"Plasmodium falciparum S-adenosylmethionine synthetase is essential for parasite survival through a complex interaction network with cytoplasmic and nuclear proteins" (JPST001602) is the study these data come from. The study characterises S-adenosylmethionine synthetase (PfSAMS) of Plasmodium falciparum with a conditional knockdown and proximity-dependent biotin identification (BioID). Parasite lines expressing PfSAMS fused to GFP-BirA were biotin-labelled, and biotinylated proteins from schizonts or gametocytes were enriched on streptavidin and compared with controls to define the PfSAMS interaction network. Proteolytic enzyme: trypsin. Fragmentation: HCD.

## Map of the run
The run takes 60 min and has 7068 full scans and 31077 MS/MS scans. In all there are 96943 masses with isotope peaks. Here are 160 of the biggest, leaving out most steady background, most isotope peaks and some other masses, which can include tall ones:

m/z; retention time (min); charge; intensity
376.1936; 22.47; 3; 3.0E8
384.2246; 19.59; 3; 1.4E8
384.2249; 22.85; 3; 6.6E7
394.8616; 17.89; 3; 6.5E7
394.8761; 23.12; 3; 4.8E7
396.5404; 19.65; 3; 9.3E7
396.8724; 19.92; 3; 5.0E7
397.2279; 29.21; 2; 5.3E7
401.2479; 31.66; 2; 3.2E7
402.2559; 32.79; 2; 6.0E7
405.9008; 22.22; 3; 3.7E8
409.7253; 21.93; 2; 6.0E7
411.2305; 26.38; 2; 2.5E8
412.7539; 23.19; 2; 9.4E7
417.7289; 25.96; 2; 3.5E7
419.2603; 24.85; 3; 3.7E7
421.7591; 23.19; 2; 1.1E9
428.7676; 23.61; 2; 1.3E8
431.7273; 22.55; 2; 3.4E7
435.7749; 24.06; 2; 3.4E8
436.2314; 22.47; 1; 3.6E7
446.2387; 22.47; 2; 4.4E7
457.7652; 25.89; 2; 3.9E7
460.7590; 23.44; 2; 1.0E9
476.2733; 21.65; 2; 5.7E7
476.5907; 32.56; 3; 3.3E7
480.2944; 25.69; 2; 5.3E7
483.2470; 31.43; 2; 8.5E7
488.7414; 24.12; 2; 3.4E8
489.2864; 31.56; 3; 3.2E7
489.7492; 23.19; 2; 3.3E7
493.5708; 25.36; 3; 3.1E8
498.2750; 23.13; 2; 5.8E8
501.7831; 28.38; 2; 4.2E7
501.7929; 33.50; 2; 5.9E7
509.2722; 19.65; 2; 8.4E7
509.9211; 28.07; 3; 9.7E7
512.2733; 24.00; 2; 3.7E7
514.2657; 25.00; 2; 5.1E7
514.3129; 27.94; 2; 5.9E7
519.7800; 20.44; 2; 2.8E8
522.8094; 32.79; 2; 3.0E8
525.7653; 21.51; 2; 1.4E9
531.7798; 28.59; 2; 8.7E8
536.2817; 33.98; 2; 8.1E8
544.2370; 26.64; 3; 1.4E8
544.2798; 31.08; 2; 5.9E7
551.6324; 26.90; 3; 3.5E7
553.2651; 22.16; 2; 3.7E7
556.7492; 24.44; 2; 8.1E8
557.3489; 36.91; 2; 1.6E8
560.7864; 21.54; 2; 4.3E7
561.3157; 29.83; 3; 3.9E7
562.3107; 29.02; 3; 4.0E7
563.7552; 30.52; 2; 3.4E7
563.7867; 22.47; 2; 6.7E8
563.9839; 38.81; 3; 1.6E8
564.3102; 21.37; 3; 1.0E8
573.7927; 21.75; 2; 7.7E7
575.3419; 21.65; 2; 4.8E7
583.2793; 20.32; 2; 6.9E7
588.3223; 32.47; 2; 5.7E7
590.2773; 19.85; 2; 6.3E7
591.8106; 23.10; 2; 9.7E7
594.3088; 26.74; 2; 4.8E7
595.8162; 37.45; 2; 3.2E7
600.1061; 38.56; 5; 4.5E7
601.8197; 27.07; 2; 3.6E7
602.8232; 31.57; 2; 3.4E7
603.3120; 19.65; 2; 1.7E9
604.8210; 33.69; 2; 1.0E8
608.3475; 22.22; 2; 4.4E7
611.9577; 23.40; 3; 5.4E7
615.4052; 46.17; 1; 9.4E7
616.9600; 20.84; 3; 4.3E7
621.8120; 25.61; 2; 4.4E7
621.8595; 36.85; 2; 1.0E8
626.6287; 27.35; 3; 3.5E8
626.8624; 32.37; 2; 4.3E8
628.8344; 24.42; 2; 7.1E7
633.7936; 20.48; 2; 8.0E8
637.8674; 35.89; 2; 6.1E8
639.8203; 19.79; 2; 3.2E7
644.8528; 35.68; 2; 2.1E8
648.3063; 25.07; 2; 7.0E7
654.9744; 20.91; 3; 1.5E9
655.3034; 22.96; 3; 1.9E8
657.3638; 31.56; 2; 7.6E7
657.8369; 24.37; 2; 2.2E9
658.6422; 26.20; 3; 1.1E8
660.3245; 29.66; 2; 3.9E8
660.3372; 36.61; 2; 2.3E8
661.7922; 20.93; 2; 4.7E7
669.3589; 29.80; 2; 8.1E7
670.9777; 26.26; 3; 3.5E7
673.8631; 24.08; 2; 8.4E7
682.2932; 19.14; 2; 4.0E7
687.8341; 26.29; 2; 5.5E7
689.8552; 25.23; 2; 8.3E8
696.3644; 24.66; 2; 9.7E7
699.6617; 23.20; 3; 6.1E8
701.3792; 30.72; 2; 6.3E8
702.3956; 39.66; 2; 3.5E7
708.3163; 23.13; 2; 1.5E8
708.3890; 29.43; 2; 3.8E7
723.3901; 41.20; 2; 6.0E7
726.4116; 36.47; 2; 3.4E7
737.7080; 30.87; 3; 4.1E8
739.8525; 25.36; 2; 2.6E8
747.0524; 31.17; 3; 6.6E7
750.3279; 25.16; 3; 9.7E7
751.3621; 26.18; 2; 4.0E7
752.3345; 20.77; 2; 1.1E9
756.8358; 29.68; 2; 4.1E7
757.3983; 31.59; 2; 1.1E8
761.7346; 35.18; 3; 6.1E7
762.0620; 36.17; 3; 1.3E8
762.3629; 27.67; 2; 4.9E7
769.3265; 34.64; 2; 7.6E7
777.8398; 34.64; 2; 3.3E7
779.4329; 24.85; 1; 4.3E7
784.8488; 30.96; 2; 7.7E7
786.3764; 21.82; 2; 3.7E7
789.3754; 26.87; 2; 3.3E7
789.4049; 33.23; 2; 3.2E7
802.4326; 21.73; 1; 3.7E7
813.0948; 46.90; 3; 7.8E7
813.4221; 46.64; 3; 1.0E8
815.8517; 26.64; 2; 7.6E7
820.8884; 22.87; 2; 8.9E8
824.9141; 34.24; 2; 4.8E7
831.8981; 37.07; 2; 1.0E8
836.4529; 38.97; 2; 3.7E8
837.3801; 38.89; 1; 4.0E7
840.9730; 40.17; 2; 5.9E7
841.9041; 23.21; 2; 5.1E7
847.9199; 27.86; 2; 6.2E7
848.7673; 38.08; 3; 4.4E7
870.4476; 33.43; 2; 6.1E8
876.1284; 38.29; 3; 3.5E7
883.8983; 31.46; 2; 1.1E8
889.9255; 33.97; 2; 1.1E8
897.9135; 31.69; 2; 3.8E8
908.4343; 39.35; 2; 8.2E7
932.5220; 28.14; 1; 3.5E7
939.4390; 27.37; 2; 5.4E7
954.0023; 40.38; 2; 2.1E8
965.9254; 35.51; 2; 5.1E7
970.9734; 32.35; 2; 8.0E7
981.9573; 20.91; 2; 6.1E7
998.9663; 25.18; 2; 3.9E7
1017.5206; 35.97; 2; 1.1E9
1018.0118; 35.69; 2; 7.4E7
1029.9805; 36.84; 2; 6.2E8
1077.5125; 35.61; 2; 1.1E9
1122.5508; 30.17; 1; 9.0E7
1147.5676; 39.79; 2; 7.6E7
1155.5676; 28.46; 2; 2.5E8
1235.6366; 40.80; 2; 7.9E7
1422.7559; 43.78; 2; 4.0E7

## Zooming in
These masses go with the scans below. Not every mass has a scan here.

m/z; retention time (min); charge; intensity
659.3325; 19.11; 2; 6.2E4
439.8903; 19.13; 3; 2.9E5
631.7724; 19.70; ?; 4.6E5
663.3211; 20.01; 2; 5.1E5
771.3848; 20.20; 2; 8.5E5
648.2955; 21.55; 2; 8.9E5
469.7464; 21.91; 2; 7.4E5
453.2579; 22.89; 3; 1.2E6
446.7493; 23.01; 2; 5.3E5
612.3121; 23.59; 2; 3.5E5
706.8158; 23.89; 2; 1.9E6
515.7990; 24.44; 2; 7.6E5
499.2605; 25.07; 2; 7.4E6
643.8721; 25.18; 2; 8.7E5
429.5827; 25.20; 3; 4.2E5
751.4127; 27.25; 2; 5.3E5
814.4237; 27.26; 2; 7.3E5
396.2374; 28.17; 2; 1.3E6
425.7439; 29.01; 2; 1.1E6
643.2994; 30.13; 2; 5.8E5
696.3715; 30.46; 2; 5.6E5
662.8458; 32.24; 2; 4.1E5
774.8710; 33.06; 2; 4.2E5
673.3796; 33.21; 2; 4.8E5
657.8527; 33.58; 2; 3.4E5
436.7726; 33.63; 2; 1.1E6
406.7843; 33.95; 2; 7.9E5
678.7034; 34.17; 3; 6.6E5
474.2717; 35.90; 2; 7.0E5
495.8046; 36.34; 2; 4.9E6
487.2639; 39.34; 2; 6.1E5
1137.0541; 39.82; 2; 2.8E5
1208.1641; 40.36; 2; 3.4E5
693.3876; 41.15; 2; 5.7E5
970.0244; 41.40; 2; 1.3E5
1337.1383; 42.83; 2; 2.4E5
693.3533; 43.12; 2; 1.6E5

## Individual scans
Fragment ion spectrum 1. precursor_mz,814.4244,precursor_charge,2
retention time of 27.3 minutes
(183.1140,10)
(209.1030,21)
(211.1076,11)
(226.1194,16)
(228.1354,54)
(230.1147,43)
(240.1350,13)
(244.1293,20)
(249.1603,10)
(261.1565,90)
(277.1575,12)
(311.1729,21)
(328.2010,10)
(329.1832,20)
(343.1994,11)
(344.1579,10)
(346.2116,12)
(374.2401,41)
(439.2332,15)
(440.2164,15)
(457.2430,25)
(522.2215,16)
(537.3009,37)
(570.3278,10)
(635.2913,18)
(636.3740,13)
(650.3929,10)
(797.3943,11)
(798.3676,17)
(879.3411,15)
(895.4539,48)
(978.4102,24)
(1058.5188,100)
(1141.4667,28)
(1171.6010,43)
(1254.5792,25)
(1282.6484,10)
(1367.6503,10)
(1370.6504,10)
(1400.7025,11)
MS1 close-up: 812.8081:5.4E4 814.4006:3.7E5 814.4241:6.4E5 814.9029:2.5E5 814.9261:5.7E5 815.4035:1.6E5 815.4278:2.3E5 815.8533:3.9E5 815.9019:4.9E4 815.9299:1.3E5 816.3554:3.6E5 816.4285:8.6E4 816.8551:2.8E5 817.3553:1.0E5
Proposed peptide: LNTQIYGSDVYINK
How sure: near certain
Runners-up: n/a
Peak annotations:
1058.5188,y9
261.1565,y2
228.1354,b2
895.4539,y8
230.1147,internal TQ
1171.6010,y10
374.2401,y3
537.3009,y4
457.2430,b4
311.1729,b3-H2O
329.1832,b3
244.1293,y2-NH3
440.2164,b4-NH3
439.2332,b4-H2O
636.3740,y5
277.1575,internal IY
211.1076,b2-NH3
343.1994,internal TQI
1400.7025,y12
344.1579,internal NTQ
570.3278,b5
249.1603,internal IY-CO
1282.6484,y11-NH3

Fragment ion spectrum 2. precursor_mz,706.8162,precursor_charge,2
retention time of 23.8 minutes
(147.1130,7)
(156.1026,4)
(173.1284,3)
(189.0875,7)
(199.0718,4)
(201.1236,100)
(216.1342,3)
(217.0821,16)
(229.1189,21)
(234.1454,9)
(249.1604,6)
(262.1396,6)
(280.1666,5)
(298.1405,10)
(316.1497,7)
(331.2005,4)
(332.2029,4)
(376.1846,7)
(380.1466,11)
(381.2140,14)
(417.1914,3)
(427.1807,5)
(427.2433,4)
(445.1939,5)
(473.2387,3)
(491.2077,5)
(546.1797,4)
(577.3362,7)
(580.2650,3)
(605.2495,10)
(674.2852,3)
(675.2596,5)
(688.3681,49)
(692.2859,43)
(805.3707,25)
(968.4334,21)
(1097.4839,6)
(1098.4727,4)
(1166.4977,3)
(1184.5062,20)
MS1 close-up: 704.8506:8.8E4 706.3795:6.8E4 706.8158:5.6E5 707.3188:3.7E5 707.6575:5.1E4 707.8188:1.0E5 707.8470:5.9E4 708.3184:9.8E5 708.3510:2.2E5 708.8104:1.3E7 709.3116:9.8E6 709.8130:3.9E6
Proposed peptide: DISEYISNDNDK
How sure: near certain
Runners-up: n/a
Peak annotations:
201.1236,a2
692.2859,y6
805.3707,y7
229.1189,b2
968.4334,y8
1184.5062,y10
217.0821,internal SE
380.1466,internal SEY
298.1405,b3-H2O
605.2495,y5
147.1130,y1
316.1497,b3
189.0875,internal SE-CO
376.1846,y3
262.1396,y2
1097.4839,y9
427.1807,b4-H2O
675.2596,y6-NH3
491.2077,y4
445.1939,b4
199.0718,internal SE-H2O
1166.4977,y10-H2O

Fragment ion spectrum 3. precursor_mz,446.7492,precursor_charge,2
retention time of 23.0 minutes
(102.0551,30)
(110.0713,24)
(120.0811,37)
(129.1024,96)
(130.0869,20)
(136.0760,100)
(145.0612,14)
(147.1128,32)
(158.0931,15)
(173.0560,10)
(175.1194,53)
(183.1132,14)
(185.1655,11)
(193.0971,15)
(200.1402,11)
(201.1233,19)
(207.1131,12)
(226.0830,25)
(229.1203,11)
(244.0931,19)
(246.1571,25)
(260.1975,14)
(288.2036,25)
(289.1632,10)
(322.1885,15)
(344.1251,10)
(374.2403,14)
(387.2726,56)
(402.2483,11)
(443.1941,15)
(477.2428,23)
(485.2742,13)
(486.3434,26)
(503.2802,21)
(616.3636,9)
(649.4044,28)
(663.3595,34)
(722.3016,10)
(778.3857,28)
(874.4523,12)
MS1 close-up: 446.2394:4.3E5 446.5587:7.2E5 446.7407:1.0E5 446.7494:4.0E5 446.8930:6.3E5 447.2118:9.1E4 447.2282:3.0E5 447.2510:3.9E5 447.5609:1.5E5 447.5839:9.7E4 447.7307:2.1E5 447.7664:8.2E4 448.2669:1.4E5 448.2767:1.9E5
Proposed peptide: ENYVVIR
How sure: near certain
Runners-up: n/a
Peak annotations:
136.0760,imm. Y
387.2726,y3
175.1194,y1
102.0551,a1
649.4044,y5
486.3434,y4
226.0830,b2-H2O
288.2036,y2
244.0931,b2
158.0931,y1-NH3

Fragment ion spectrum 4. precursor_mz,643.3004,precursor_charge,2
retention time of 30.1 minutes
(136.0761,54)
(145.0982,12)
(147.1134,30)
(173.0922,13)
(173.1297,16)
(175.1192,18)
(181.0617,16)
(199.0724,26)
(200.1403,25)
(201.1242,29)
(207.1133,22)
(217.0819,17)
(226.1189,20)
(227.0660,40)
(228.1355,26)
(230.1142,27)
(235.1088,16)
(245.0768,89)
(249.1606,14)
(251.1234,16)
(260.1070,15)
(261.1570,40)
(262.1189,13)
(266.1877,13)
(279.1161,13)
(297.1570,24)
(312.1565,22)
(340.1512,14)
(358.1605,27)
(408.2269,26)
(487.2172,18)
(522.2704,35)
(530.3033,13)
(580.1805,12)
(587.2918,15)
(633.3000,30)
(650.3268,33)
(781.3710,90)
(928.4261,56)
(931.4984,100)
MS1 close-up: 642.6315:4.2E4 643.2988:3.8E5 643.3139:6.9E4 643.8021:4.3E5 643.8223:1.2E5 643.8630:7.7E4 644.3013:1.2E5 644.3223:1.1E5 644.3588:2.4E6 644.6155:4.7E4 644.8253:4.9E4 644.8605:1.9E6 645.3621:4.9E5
Proposed peptide: EDLFMQNFNK
How sure: near certain
Runners-up: n/a
Peak annotations:
781.3710,y6
245.0768,b2
928.4261,y7
227.0660,b2-H2O
261.1570,y2
522.2704,y4
650.3268,y5
633.3000,y5-NH3
147.1134,y1
358.1605,b3
408.2269,y3
487.2172,b4-H2O
217.0819,a2
251.1234,internal FM-CO
260.1070,internal MQ
340.1512,b3-H2O
262.1189,internal NF
279.1161,internal FM

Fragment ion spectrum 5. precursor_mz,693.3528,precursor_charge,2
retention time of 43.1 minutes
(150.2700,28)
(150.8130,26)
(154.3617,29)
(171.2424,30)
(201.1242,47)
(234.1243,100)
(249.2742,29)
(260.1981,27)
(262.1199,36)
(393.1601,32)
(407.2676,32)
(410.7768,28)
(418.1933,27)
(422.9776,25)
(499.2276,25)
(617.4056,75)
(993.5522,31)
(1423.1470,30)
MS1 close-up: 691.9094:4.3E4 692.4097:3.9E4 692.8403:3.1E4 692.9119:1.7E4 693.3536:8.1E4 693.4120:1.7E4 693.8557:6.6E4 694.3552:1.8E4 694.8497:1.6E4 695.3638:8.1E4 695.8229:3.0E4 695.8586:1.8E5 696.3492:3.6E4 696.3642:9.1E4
Proposed peptide: NFMNFDPLFIK
How sure: near certain
Runners-up: n/a
Peak annotations:
234.1243,a2
617.4056,y5
262.1199,b2
407.2676,y3
393.1601,b3
993.5522,y8
260.1981,y2

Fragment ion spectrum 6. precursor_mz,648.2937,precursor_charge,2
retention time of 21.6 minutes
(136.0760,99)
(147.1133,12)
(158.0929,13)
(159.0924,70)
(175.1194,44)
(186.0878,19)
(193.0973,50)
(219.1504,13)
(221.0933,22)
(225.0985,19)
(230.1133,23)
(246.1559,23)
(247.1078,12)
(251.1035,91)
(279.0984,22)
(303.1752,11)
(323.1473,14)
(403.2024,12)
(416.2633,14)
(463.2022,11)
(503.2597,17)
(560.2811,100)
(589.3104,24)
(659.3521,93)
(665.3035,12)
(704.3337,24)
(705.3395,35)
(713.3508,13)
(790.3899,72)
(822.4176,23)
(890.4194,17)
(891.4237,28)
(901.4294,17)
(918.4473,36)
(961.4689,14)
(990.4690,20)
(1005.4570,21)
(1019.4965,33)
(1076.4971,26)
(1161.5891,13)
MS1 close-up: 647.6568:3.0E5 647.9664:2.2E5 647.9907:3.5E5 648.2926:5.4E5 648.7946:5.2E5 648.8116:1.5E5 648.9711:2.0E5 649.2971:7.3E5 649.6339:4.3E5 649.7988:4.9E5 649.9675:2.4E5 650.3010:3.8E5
Proposed peptide: GYANWDSVNNR
How sure: near certain
Runners-up: n/a
Peak annotations:
136.0760,imm. Y
159.0924,imm. W
193.0973,a2
175.1194,y1
589.3104,y5
704.3337,y6
221.0933,b2
890.4194,y7
158.0929,y1-NH3
403.2024,y3

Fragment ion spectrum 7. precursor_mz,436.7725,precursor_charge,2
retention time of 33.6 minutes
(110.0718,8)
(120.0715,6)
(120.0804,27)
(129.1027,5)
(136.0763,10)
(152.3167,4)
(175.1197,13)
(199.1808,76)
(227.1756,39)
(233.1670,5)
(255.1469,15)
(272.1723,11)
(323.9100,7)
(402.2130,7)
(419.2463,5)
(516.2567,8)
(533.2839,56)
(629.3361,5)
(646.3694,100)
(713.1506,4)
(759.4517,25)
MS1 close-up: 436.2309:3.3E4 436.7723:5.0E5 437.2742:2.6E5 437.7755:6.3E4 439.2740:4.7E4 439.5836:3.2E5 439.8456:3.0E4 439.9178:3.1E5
Proposed peptide: LLINFPR
How sure: near certain
Runners-up: n/a
Peak annotations:
646.3694,y5
199.1808,a2
533.2839,y4
227.1756,b2
120.0804,imm. F
759.4517,y6
255.1469,y2-NH3
175.1197,y1
272.1723,y2
516.2567,y4-NH3
402.2130,y3-NH3
629.3361,y5-NH3

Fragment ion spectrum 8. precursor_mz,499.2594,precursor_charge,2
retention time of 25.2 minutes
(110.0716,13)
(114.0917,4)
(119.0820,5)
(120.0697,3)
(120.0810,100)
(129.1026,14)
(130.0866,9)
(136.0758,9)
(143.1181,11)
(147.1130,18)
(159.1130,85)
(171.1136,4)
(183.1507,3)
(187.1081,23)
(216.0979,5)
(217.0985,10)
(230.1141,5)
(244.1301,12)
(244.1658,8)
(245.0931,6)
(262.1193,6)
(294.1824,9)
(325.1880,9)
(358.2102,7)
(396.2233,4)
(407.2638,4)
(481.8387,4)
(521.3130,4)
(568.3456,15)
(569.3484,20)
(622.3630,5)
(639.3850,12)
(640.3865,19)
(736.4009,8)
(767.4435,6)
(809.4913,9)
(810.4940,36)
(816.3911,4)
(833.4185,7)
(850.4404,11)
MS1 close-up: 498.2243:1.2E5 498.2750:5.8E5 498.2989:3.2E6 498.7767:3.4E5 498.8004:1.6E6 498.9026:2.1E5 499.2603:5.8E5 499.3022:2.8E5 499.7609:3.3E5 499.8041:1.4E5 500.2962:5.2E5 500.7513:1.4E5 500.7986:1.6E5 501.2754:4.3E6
Proposed peptide: FNNTNLFK
How sure: near certain
Runners-up: n/a
Peak annotations:
120.0810,imm. F
147.1130,y1
129.1026,y1-H2O
850.4404,y7
294.1824,y2
130.0866,y1-NH3
736.4009,y6
833.4185,y7-NH3
245.0931,b2-NH3
262.1193,b2
622.3630,y5
521.3130,y4
407.2638,y3

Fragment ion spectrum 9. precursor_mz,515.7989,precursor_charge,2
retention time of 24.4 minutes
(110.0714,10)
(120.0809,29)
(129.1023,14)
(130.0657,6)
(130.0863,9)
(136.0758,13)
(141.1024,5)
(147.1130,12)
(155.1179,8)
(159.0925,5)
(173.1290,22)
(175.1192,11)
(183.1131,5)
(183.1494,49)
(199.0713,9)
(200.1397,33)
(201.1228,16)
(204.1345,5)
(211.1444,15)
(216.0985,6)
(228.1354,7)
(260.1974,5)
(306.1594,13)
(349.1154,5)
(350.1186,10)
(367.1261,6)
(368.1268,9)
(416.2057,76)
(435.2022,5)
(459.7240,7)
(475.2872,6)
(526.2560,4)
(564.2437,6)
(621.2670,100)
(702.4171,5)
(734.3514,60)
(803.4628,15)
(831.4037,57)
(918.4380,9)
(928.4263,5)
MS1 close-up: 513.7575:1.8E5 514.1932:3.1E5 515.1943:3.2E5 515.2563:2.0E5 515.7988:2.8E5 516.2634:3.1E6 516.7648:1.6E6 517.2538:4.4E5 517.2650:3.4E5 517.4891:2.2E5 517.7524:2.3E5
Proposed peptide: NITNITNIK
How sure: very likely
Runners-up: n/a
Peak annotations:
200.1397,a2
803.4628,y7
129.1023,y1-H2O
147.1130,y1
130.0863,y1-NH3
228.1354,b2
475.2872,y4
260.1974,y2
702.4171,y6

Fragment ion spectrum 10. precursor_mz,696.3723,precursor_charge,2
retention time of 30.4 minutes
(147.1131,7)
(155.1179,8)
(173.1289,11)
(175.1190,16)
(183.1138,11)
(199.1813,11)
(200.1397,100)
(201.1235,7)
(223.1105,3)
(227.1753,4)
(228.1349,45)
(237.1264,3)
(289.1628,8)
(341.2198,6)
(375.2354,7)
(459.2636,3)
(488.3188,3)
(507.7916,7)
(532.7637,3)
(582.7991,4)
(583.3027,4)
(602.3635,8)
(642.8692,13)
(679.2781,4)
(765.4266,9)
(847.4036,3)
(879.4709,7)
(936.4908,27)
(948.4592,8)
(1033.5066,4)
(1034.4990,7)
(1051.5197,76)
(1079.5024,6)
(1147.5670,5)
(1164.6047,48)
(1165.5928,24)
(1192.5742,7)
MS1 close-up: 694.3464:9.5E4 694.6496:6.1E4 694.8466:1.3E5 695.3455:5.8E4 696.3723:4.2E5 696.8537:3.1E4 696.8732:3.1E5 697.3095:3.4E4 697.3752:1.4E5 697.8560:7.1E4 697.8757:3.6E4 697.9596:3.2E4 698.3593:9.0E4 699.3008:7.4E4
Proposed peptide: NIIN[Deamidated]GNYNLSLR
How sure: very likely
Runners-up: n/a
Peak annotations:
200.1397,a2
1051.5197,y9
1164.6047,y10
228.1349,b2
936.4908,y8
175.1190,y1
183.1138,internal LS-H2O
199.1813,internal II-CO
173.1289,internal LS-CO
765.4266,y6
602.3635,y5
201.1235,internal LS
1034.4990,y9-NH3
879.4709,y7
375.2354,y3
341.2198,b3
1147.5670,y10-NH3
583.3027,y10^2+ M+1
227.1753,internal II
1033.5066,y9-H2O
582.7991,y10^2+
488.3188,y4

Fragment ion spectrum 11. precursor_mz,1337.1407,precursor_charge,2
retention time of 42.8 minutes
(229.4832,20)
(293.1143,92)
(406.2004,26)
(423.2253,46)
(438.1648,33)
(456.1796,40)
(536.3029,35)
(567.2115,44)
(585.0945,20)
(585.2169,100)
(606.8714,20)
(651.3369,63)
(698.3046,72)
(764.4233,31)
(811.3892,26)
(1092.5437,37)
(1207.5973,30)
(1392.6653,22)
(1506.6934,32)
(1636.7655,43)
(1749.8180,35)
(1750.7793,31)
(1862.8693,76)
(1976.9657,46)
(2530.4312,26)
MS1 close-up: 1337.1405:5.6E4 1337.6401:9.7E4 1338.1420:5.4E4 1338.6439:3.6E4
Proposed peptide: EYYEIILNENNADDNVIDLFEK
How sure: near certain
Runners-up: n/a
Peak annotations:
585.2169,b4
293.1143,b2
1862.8693,y16
698.3046,b5
651.3369,y5
423.2253,y3
567.2115,b4-H2O
456.1796,b3
1092.5437,y9
536.3029,y4
1749.8180,y15
438.1648,b3-H2O
1506.6934,y13
764.4233,y6
1207.5973,y10
406.2004,y3-NH3
811.3892,b6
1392.6653,y12

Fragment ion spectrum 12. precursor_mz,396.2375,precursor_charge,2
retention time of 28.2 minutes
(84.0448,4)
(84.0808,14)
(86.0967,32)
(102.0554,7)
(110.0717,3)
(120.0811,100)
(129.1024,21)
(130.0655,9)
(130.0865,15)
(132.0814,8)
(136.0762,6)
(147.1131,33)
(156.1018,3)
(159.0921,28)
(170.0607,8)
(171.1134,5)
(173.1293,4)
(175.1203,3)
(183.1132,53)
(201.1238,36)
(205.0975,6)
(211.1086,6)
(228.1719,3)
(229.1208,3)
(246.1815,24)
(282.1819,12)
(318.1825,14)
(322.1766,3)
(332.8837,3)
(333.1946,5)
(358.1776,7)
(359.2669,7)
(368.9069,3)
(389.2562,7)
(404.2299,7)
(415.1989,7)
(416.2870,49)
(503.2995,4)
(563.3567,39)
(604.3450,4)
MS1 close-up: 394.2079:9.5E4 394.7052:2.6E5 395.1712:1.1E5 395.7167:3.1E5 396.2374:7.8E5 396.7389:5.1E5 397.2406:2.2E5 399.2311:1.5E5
Proposed peptide: EVFGLVK
How sure: near certain
Runners-up: n/a
Peak annotations:
120.0811,imm. F
416.2870,y4
563.3567,y5
201.1238,a2
147.1131,y1
86.0967,imm. L/I
246.1815,y2
129.1024,y1-H2O
130.0865,y1-NH3
84.0808,imm. K-NH3
318.1825,internal FGL
282.1819,y5^2+
358.1776,b3-H2O
102.0554,a1
415.1989,b4-H2O
359.2669,y3
211.1086,b2-H2O
205.0975,internal FG
171.1134,internal GL
84.0448,imm. E-H2O
228.1719,y2-H2O
229.1208,b2

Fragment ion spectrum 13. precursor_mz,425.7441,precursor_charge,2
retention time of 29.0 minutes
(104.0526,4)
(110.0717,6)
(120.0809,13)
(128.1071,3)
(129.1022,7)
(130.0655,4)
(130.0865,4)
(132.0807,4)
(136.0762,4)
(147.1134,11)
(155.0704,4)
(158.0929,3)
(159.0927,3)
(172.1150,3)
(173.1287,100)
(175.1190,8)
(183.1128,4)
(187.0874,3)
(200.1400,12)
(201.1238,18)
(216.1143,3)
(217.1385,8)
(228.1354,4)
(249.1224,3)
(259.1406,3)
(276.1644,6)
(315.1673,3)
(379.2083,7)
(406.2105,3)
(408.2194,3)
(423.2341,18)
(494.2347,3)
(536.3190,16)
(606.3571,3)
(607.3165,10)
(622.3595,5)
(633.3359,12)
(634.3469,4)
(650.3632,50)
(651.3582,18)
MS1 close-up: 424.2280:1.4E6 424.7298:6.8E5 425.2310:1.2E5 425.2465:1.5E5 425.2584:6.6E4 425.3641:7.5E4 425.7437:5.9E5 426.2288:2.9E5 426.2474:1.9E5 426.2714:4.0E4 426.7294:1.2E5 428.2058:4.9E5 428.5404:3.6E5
Proposed peptide: SLNLFTR
How sure: near certain
Runners-up: n/a
Peak annotations:
173.1287,a2
650.3632,y5
423.2341,y3
201.1238,b2
536.3190,y4
120.0809,imm. F
200.1400,internal LN-CO
633.3359,y5-NH3
175.1190,y1
276.1644,y2
228.1354,internal LN
183.1128,b2-H2O
315.1673,b3
406.2105,y3-NH3
249.1224,internal FT
259.1406,y2-NH3
158.0929,y1-NH3

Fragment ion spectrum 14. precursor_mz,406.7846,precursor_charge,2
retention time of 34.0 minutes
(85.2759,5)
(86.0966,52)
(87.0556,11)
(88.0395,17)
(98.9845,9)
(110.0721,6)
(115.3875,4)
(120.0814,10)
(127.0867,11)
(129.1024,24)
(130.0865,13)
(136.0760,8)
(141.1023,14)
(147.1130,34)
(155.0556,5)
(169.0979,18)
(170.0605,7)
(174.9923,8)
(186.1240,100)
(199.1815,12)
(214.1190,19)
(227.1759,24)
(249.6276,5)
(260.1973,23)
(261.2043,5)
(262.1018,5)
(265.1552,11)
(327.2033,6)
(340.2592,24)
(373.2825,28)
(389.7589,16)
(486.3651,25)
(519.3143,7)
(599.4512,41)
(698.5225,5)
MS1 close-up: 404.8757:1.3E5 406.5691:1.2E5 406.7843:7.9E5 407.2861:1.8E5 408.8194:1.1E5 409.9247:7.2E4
Proposed peptide: NVLILLK
How sure: near certain
Runners-up: n/a
Peak annotations:
186.1240,a2
86.0966,imm. L/I
599.4512,y5
147.1130,y1
373.2825,y3
486.3651,y4
227.1759,internal LI
129.1024,y1-H2O
340.2592,internal LIL
260.1973,y2
214.1190,b2
130.0865,y1-NH3
199.1815,internal LI-CO
87.0556,a1
327.2033,b3
698.5225,y6

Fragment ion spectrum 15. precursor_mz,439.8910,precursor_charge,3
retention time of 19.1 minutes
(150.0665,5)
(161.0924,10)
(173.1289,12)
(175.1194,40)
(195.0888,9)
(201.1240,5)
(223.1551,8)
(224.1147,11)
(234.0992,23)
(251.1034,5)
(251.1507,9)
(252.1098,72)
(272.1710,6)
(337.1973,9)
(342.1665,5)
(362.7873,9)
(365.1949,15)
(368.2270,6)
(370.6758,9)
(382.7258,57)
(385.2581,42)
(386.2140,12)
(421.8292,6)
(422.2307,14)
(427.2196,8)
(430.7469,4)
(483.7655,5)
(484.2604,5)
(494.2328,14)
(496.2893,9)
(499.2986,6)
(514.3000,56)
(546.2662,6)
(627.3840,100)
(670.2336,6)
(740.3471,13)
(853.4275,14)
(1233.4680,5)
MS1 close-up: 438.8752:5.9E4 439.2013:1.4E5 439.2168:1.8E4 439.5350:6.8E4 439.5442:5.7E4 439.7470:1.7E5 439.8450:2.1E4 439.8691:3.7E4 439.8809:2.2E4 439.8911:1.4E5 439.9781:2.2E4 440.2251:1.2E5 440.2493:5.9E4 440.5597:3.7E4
Proposed peptide: TSYLLGHDQQR
How sure: near certain
Runners-up: n/a
Peak annotations:
175.1194,y1
853.4275,y7
740.3471,y6
161.0924,a2
370.6758,y6^2+
427.2196,y7^2+
546.2662,y4
483.7655,y8^2+
342.1665,y5^2+

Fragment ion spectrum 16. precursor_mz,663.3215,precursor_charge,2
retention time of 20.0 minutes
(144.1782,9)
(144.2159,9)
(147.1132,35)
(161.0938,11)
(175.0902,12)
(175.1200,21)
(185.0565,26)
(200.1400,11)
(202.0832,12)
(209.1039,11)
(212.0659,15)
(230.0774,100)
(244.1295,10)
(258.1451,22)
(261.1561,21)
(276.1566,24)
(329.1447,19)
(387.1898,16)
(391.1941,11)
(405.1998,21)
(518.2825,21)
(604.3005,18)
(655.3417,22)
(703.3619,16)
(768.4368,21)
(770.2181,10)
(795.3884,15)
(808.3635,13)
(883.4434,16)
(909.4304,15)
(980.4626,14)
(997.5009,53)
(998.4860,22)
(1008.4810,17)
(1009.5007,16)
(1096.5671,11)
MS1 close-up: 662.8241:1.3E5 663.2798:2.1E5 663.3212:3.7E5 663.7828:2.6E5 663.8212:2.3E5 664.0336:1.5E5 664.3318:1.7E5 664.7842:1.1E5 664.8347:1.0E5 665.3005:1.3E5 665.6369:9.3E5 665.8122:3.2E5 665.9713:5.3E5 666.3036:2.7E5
Proposed peptide: DNVNDLHIEEK
How sure: near certain
Runners-up: n/a
Peak annotations:
230.0774,b2
997.5009,y8
147.1132,y1
276.1566,y2
258.1451,y2-H2O
655.3417,y5
405.1998,y3
768.4368,y6
518.2825,y4
329.1447,b3
387.1898,y3-H2O
883.4434,y7
212.0659,b2-H2O
980.4626,y8-NH3
808.3635,b7
202.0832,a2
1096.5671,y9

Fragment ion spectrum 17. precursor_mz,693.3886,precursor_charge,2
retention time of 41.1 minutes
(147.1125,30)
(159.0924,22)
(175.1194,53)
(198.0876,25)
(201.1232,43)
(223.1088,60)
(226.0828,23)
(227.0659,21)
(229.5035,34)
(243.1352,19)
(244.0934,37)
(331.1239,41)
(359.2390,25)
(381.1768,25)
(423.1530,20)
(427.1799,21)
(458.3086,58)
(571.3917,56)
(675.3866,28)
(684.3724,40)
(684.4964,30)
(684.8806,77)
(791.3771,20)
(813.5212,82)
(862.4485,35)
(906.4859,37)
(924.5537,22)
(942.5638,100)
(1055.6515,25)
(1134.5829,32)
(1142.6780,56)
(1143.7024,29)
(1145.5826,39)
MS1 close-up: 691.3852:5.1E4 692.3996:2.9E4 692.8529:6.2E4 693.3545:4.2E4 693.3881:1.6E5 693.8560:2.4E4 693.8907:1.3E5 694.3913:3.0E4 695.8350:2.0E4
Proposed peptide: QDSLEELIVAIR
How sure: near certain
Runners-up: n/a
Peak annotations:
942.5638,y8
813.5212,y7
458.3086,y4
1142.6780,y10
571.3917,y5
175.1194,y1
201.1232,internal SL
331.1239,b3
244.0934,b2
359.2390,y3
1055.6515,y9
226.0828,b2-H2O
924.5537,y8-H2O
427.1799,b4-NH3
227.0659,b2-NH3
243.1352,internal LE

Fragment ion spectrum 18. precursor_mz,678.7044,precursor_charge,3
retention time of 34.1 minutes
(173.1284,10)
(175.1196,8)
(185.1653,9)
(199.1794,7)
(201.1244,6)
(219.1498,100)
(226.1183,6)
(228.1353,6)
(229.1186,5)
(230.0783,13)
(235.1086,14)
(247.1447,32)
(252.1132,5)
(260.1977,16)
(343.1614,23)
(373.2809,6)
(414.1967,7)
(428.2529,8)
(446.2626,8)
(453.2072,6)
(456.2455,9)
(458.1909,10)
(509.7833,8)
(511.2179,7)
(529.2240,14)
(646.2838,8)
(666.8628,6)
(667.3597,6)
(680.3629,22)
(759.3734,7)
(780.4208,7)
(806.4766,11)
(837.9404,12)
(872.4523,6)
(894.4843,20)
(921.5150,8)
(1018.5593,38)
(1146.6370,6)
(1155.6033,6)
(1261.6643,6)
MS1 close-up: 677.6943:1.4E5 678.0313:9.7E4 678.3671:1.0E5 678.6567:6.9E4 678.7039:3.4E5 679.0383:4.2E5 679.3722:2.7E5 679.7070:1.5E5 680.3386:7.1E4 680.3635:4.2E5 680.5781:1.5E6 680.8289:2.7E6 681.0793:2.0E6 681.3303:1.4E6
Proposed peptide: FVIDNLADKPN[Deamidated]GNYVILK
How sure: near certain
Runners-up: n/a
Peak annotations:
219.1498,a2
1018.5593,y9
247.1447,b2
343.1614,internal IDN
894.4843,y16^2+
260.1977,y2
230.0783,internal DN
837.9404,y15^2+
806.4766,y7
456.2455,internal IDNL
428.2529,internal LADK
921.5150,y8
646.2838,internal PN[Deamidated]GNYV
509.7833,y9^2+
414.1967,internal DNLA
780.4208,y14^2+
667.3597,y12^2+ M+1
228.1353,internal NL
666.8628,y12^2+
373.2809,y3
201.1244,internal ID-CO
229.1186,internal ID

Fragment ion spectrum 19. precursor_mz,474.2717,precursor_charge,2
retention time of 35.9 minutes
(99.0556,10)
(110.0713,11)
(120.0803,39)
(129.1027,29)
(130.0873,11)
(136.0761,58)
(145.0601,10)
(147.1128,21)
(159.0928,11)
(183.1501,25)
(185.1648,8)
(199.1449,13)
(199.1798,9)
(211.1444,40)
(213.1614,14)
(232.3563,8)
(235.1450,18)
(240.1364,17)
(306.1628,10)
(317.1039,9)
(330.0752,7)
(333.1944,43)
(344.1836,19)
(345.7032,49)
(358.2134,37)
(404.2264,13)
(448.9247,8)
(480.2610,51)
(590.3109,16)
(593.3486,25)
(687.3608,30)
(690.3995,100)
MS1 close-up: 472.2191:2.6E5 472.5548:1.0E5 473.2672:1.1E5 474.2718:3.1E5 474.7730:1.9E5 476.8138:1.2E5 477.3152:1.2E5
Proposed peptide: GSIPLFWK
How sure: near certain
Runners-up: n/a
Peak annotations:
690.3995,y5
480.2610,y3
345.7032,y5^2+
333.1944,y2
211.1444,internal IP
120.0803,imm. F
358.2134,internal PLF
129.1027,y1-H2O
593.3486,y4
183.1501,internal IP-CO
147.1128,y1
240.1364,b3-H2O
130.0873,y1-NH3
159.0928,imm. W
145.0601,b2

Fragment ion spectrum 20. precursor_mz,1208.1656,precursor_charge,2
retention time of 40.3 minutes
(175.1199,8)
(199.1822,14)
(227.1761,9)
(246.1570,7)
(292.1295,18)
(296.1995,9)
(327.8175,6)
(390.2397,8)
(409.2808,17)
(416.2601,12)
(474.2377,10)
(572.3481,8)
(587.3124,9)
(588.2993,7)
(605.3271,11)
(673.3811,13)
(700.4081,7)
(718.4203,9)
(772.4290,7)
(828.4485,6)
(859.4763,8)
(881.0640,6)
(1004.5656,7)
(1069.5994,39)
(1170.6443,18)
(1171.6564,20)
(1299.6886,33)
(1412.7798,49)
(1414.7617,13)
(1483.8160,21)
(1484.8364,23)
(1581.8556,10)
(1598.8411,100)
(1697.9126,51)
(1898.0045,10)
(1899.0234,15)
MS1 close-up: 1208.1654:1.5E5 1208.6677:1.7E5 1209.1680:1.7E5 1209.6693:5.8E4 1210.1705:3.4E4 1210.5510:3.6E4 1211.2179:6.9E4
Proposed peptide: LLYQSLVN[Deamidated]AIETPISVQEAVAR
How sure: near certain
Runners-up: n/a
Peak annotations:
1598.8411,y15
1697.9126,y16
1412.7798,y13
1069.5994,y10
1299.6886,y12
1483.8160,y14
1171.6564,y11 M+1
1170.6443,y11
292.1295,internal YQ
1899.0234,y18 M+1
199.1822,a2
416.2601,y4
605.3271,b5
1898.0045,y18
227.1761,b2
587.3124,b5-H2O
718.4203,b6
390.2397,b3
859.4763,y8
175.1199,y1
246.1570,y2
772.4290,y7
700.4081,b6-H2O
588.2993,b5-NH3

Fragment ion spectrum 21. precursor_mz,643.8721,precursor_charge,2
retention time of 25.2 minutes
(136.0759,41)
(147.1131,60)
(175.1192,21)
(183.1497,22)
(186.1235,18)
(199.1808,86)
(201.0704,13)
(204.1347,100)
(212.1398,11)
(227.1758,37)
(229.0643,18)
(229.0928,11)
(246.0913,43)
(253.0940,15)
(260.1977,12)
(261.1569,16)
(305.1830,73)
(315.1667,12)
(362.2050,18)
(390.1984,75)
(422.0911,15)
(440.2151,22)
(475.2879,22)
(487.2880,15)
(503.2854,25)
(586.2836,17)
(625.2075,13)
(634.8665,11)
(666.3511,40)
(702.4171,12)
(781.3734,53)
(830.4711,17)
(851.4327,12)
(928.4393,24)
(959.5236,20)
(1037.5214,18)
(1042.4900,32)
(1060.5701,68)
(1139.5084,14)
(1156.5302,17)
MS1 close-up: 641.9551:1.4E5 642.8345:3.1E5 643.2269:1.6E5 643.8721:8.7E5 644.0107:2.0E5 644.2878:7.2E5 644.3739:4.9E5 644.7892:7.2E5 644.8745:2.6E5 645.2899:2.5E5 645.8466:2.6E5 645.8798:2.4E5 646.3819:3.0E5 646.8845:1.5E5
Proposed peptide: ILTEQNIITNK
How sure: near certain
Runners-up: n/a
Peak annotations:
199.1808,a2
1060.5701,y9
147.1131,y1
227.1758,b2
475.2879,y4
959.5236,y8
362.2050,y3
830.4711,y7
261.1569,y2
702.4171,y6
634.8665,parent-H2O^2+
Probable co-eluting peptide: MNNFDYIGEGK (2+, m/z 644.29): y2 204.1347, b2 246.0913, y4 390.1984, y5 503.2854, y6 666.3511, y7 781.3734, y8 928.4393, y9 1042.4900, y10 1156.5302

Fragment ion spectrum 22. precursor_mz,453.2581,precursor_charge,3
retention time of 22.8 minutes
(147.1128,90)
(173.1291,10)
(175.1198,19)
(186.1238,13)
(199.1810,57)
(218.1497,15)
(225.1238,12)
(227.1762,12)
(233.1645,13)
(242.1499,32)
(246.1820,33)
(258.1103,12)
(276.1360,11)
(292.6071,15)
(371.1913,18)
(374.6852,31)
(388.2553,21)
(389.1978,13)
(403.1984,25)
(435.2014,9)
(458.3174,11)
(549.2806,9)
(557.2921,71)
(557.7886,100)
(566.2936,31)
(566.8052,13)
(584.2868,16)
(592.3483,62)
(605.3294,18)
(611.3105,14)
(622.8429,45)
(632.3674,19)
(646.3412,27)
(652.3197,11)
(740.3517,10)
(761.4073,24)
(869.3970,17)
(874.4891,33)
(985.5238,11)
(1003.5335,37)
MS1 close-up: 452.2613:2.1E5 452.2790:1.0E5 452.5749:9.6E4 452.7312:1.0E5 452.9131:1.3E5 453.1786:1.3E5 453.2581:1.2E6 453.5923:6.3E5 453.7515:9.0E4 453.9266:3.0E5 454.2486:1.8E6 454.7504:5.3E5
Proposed peptide: ILQELEKEEVK
How sure: near certain
Runners-up: n/a
Peak annotations:
557.7886,y9-NH3^2+
147.1128,y1
557.2921,y9-H2O^2+
199.1810,a2
622.8429,y10^2+
1003.5335,y8
874.4891,y7
246.1820,y2
242.1499,internal LQ
761.4073,y6
632.3674,y5
371.1913,internal LQE
227.1762,b2
258.1103,internal QE
985.5238,y8-H2O

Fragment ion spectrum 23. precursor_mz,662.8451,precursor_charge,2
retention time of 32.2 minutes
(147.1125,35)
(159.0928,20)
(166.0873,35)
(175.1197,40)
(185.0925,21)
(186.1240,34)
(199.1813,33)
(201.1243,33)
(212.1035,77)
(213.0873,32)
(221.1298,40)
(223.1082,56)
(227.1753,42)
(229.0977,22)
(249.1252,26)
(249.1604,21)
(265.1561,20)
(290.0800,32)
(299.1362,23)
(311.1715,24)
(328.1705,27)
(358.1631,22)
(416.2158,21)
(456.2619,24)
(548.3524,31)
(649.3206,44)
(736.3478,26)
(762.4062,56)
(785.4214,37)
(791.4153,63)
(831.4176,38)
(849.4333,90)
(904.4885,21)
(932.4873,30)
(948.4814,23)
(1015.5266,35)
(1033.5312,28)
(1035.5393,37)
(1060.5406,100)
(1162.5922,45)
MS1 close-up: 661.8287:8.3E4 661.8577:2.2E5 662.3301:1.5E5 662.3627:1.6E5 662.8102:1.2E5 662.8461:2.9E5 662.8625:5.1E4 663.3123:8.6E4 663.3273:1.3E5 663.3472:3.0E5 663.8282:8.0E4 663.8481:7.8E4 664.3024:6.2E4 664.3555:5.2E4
Proposed peptide: KYEEVISPNVF
How sure: near certain
Runners-up: n/a
Peak annotations:
1060.5406,b9
849.4333,b7
762.4062,b6
649.3206,b5
831.4176,b7-H2O
166.0873,y1
1015.5266,y9-H2O
1033.5312,y9
311.1715,internal PNV
299.1362,internal SPN
358.1631,internal EEV
416.2158,b7-H2O^2+
904.4885,y8
265.1561,y2

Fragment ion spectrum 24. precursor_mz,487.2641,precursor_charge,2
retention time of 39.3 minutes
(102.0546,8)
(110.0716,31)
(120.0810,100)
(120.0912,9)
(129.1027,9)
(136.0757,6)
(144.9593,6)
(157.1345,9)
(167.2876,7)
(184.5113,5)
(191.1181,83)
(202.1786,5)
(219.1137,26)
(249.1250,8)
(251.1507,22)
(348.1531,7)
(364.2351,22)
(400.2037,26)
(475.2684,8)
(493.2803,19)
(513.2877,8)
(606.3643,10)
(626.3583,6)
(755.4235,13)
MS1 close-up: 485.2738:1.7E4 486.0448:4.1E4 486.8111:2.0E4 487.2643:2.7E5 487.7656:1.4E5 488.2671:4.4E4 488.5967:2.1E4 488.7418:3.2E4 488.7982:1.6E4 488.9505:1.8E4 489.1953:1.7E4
Proposed peptide: not identified

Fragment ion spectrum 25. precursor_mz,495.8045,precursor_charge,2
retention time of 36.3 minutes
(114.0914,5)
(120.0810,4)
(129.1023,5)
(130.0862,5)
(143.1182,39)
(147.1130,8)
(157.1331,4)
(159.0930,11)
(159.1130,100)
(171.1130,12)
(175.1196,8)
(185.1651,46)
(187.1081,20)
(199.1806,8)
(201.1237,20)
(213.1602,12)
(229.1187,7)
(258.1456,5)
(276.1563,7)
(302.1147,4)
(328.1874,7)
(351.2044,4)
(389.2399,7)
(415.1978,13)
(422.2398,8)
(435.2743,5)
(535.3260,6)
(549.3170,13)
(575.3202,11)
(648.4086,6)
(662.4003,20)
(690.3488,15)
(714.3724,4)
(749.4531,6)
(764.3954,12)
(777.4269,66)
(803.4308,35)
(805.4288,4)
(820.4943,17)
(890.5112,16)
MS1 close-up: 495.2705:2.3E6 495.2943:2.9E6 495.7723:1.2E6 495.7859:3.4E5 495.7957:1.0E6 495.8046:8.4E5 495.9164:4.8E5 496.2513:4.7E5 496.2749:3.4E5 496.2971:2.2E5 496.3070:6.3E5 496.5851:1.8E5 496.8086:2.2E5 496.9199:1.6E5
Proposed peptide: GIATLIAGFK
How sure: near certain
Runners-up: n/a
Peak annotations:
143.1182,a2
820.4943,y8
171.1130,b2
422.2398,y4
147.1130,y1
648.4086,y6
749.4531,y7
535.3260,y5
129.1023,y1-H2O
130.0862,y1-NH3
351.2044,y3
120.0810,imm. F

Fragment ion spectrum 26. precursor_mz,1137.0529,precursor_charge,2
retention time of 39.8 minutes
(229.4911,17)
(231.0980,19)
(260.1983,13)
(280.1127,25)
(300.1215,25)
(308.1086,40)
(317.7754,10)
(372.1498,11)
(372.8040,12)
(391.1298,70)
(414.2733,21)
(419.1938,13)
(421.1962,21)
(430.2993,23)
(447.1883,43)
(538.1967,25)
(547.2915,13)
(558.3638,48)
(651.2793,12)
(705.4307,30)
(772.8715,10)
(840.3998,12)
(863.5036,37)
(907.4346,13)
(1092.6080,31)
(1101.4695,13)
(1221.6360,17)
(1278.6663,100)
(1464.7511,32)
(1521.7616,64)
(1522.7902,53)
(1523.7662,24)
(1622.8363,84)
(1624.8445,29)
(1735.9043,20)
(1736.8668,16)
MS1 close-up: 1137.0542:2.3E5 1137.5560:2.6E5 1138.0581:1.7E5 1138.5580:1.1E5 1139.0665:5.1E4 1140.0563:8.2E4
Proposed peptide: TEC[Carbamidomethyl]FITGWGETQGTFGAGLLK
How sure: near certain
Runners-up: n/a
Peak annotations:
1278.6663,y13
1622.8363,y16
391.1298,b3
1521.7616,y15
558.3638,y6
308.1086,internal C[Carbamidomethyl]F
863.5036,y9
1464.7511,y14
1092.6080,y11
705.4307,y7
538.1967,b4
280.1127,internal C[Carbamidomethyl]F-CO
430.2993,y4
1735.9043,y17
231.0980,b2
1221.6360,y12
260.1983,y2
651.2793,b5

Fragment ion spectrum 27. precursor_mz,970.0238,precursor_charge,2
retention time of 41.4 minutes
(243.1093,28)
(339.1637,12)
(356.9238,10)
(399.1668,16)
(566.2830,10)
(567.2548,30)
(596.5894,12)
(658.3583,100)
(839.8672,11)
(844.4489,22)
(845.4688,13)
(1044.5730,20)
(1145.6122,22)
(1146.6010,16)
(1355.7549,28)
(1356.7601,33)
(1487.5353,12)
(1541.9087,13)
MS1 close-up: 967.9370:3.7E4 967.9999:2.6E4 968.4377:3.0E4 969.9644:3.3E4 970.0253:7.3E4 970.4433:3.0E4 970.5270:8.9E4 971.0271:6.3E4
Proposed peptide: QNINNPITSISVPDWLK
How sure: very likely
Runners-up: n/a
Peak annotations:
658.3583,y5
1356.7601,y12 M+1
567.2548,b5-NH3
243.1093,b2
1355.7549,y12
844.4489,y7
1145.6122,y10
1044.5730,y9
399.1668,internal PDW
339.1637,b3-NH3

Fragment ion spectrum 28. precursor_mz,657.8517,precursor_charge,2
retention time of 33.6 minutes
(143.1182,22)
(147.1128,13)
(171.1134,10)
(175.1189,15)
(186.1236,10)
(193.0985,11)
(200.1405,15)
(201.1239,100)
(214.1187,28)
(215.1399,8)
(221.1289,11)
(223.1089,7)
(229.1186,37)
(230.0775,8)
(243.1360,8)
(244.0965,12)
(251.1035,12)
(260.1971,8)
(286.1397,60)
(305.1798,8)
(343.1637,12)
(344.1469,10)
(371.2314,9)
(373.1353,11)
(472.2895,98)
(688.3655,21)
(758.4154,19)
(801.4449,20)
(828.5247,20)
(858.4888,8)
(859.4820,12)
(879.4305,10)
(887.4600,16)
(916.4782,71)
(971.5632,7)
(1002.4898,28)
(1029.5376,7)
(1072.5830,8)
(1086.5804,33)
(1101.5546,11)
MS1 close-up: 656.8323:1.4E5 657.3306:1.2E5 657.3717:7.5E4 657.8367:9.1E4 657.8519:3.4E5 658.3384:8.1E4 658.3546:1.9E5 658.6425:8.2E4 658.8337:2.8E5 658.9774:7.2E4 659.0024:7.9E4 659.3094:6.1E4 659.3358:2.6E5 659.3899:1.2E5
Proposed peptide: DIGIDLTDPSLR
How sure: near certain
Runners-up: n/a
Peak annotations:
201.1239,a2
472.2895,y4
916.4782,y8
286.1397,b3
229.1186,b2
1086.5804,y10
143.1182,internal IG-CO
688.3655,y6
801.4449,y7
175.1189,y1
171.1134,internal IG
215.1399,internal LT

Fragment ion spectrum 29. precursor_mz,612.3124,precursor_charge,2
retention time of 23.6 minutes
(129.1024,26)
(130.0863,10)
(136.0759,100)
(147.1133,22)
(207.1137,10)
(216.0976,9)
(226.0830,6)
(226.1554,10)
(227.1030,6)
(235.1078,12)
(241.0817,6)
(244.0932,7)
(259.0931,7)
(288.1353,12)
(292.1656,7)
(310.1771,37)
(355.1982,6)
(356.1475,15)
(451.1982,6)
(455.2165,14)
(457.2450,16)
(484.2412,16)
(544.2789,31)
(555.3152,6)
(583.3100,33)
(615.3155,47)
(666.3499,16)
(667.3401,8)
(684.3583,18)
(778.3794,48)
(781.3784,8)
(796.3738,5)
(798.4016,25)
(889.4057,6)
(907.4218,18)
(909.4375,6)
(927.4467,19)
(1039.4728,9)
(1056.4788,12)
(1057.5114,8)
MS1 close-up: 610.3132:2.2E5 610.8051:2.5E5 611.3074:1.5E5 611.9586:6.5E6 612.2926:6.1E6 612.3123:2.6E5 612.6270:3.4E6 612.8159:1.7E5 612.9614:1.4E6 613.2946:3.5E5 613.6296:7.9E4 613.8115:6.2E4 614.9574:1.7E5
Proposed peptide: LNSIEVYEEK
How sure: very likely
Runners-up: n/a
Peak annotations:
136.0759,imm. Y
129.1024,y1-H2O
147.1133,y1
130.0863,y1-NH3
667.3401,y5
796.3738,y6
Probable co-eluting peptide: KPEEVTNEEYASFYK (3+, m/z 611.96): b2 226.1554, y2 310.1771, b3 355.1982, y3 457.2450, b4 484.2412, y4 544.2789, b5 583.3100, y5 615.3155, b6 684.3583, y6 778.3794, b7 798.4016, y7 907.4218, b8 927.4467, b9 1056.4788

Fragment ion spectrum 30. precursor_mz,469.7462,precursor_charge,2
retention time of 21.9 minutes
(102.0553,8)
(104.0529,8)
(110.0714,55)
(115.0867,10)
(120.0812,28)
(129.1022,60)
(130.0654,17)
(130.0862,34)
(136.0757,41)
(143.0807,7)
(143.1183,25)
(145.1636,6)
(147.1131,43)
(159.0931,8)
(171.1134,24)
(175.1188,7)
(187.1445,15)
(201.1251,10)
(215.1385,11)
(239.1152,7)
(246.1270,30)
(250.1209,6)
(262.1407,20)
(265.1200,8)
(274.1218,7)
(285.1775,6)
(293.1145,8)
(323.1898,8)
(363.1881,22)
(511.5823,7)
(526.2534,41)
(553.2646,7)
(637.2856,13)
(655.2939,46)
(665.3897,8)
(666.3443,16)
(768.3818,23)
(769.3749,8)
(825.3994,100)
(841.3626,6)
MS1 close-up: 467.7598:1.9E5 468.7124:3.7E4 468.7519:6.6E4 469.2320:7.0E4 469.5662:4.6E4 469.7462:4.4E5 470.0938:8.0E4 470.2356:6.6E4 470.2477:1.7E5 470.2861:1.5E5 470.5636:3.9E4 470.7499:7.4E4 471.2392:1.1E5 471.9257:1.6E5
Proposed peptide: LGIEYTDK
How sure: near certain
Runners-up: n/a
Peak annotations:
825.3994,y7
129.1022,y1-H2O
655.2939,y5
147.1131,y1
526.2534,y4
136.0757,imm. Y
130.0862,y1-NH3
143.1183,a2
171.1134,b2
768.3818,y6
363.1881,y3
262.1407,y2
637.2856,y5-H2O
293.1145,internal EY
102.0553,imm. E
265.1200,internal YT

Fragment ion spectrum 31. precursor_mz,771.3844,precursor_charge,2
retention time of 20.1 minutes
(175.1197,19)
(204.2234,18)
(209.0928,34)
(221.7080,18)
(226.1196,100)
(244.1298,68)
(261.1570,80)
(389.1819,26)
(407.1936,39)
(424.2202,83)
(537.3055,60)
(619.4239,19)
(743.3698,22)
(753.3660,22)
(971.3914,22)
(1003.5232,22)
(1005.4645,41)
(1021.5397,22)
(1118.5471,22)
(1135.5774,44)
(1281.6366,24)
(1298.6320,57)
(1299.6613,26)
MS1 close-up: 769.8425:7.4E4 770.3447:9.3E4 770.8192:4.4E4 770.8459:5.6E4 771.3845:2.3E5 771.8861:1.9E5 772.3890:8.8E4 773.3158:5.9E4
Proposed peptide: DKYNEQNIIYNK
How sure: near certain
Runners-up: n/a
Peak annotations:
226.1196,b2-H2O
424.2202,y3
261.1570,y2
244.1298,b2
537.3055,y4
1298.6320,y10
1135.5774,y9
1005.4645,b8
407.1936,b3
389.1819,b3-H2O
1021.5397,y8
1003.5232,y8-H2O
1118.5471,b9

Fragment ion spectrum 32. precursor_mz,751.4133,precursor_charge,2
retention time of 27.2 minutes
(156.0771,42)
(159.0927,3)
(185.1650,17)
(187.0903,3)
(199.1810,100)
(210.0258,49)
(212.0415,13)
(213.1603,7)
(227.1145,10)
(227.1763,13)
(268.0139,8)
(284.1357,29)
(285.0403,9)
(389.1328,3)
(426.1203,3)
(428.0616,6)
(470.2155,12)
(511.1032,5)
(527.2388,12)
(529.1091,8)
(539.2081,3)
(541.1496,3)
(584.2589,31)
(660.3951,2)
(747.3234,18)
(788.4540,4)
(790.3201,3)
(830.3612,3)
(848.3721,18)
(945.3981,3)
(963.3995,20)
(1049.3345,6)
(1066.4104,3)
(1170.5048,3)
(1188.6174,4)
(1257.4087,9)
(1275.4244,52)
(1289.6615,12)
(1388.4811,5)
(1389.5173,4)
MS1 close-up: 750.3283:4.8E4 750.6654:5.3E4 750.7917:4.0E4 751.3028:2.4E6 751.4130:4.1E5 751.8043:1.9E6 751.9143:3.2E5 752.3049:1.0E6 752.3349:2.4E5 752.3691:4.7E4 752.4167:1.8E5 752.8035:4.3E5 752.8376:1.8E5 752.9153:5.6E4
Proposed peptide: IVTGDDLQTDVVVK
How sure: likely
Runners-up: n/a
Peak annotations:
185.1650,a2
1289.6615,y12
213.1603,b2
788.4540,y7
1188.6174,y11
660.3951,y6

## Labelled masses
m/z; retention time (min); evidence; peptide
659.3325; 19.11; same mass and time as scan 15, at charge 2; TSYLLGHDQQR
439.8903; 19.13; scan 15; TSYLLGHDQQR
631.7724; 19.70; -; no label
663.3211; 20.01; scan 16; DNVNDLHIEEK
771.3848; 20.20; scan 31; DKYNEQNIIYNK
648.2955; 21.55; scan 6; GYANWDSVNNR
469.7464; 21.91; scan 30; LGIEYTDK
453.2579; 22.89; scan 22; ILQELEKEEVK
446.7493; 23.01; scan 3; ENYVVIR
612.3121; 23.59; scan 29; LNSIEVYEEK
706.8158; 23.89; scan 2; DISEYISNDNDK
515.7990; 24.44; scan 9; NITNITNIK
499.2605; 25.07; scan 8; FNNTNLFK
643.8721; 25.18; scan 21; ILTEQNIITNK
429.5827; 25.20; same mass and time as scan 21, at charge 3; ILTEQNIITNK
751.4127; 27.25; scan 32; IVTGDDLQTDVVVK (uncertain)
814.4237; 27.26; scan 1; LNTQIYGSDVYINK
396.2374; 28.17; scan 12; EVFGLVK
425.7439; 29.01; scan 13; SLNLFTR
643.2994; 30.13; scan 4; EDLFMQNFNK
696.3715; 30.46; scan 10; NIIN[Deamidated]GNYNLSLR
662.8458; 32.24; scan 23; KYEEVISPNVF
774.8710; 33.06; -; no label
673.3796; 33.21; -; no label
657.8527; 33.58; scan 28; DIGIDLTDPSLR
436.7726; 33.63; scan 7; LLINFPR
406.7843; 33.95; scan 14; NVLILLK
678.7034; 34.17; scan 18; FVIDNLADKPN[Deamidated]GNYVILK
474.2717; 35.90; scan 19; GSIPLFWK
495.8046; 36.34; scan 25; GIATLIAGFK
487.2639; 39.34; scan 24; no label
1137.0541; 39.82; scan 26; TEC[Carbamidomethyl]FITGWGETQGTFGAGLLK
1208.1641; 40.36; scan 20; LLYQSLVN[Deamidated]AIETPISVQEAVAR
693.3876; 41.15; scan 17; QDSLEELIVAIR
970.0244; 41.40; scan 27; QNINNPITSISVPDWLK
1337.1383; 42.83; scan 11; EYYEIILNENNADDNVIDLFEK
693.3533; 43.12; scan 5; NFMNFDPLFIK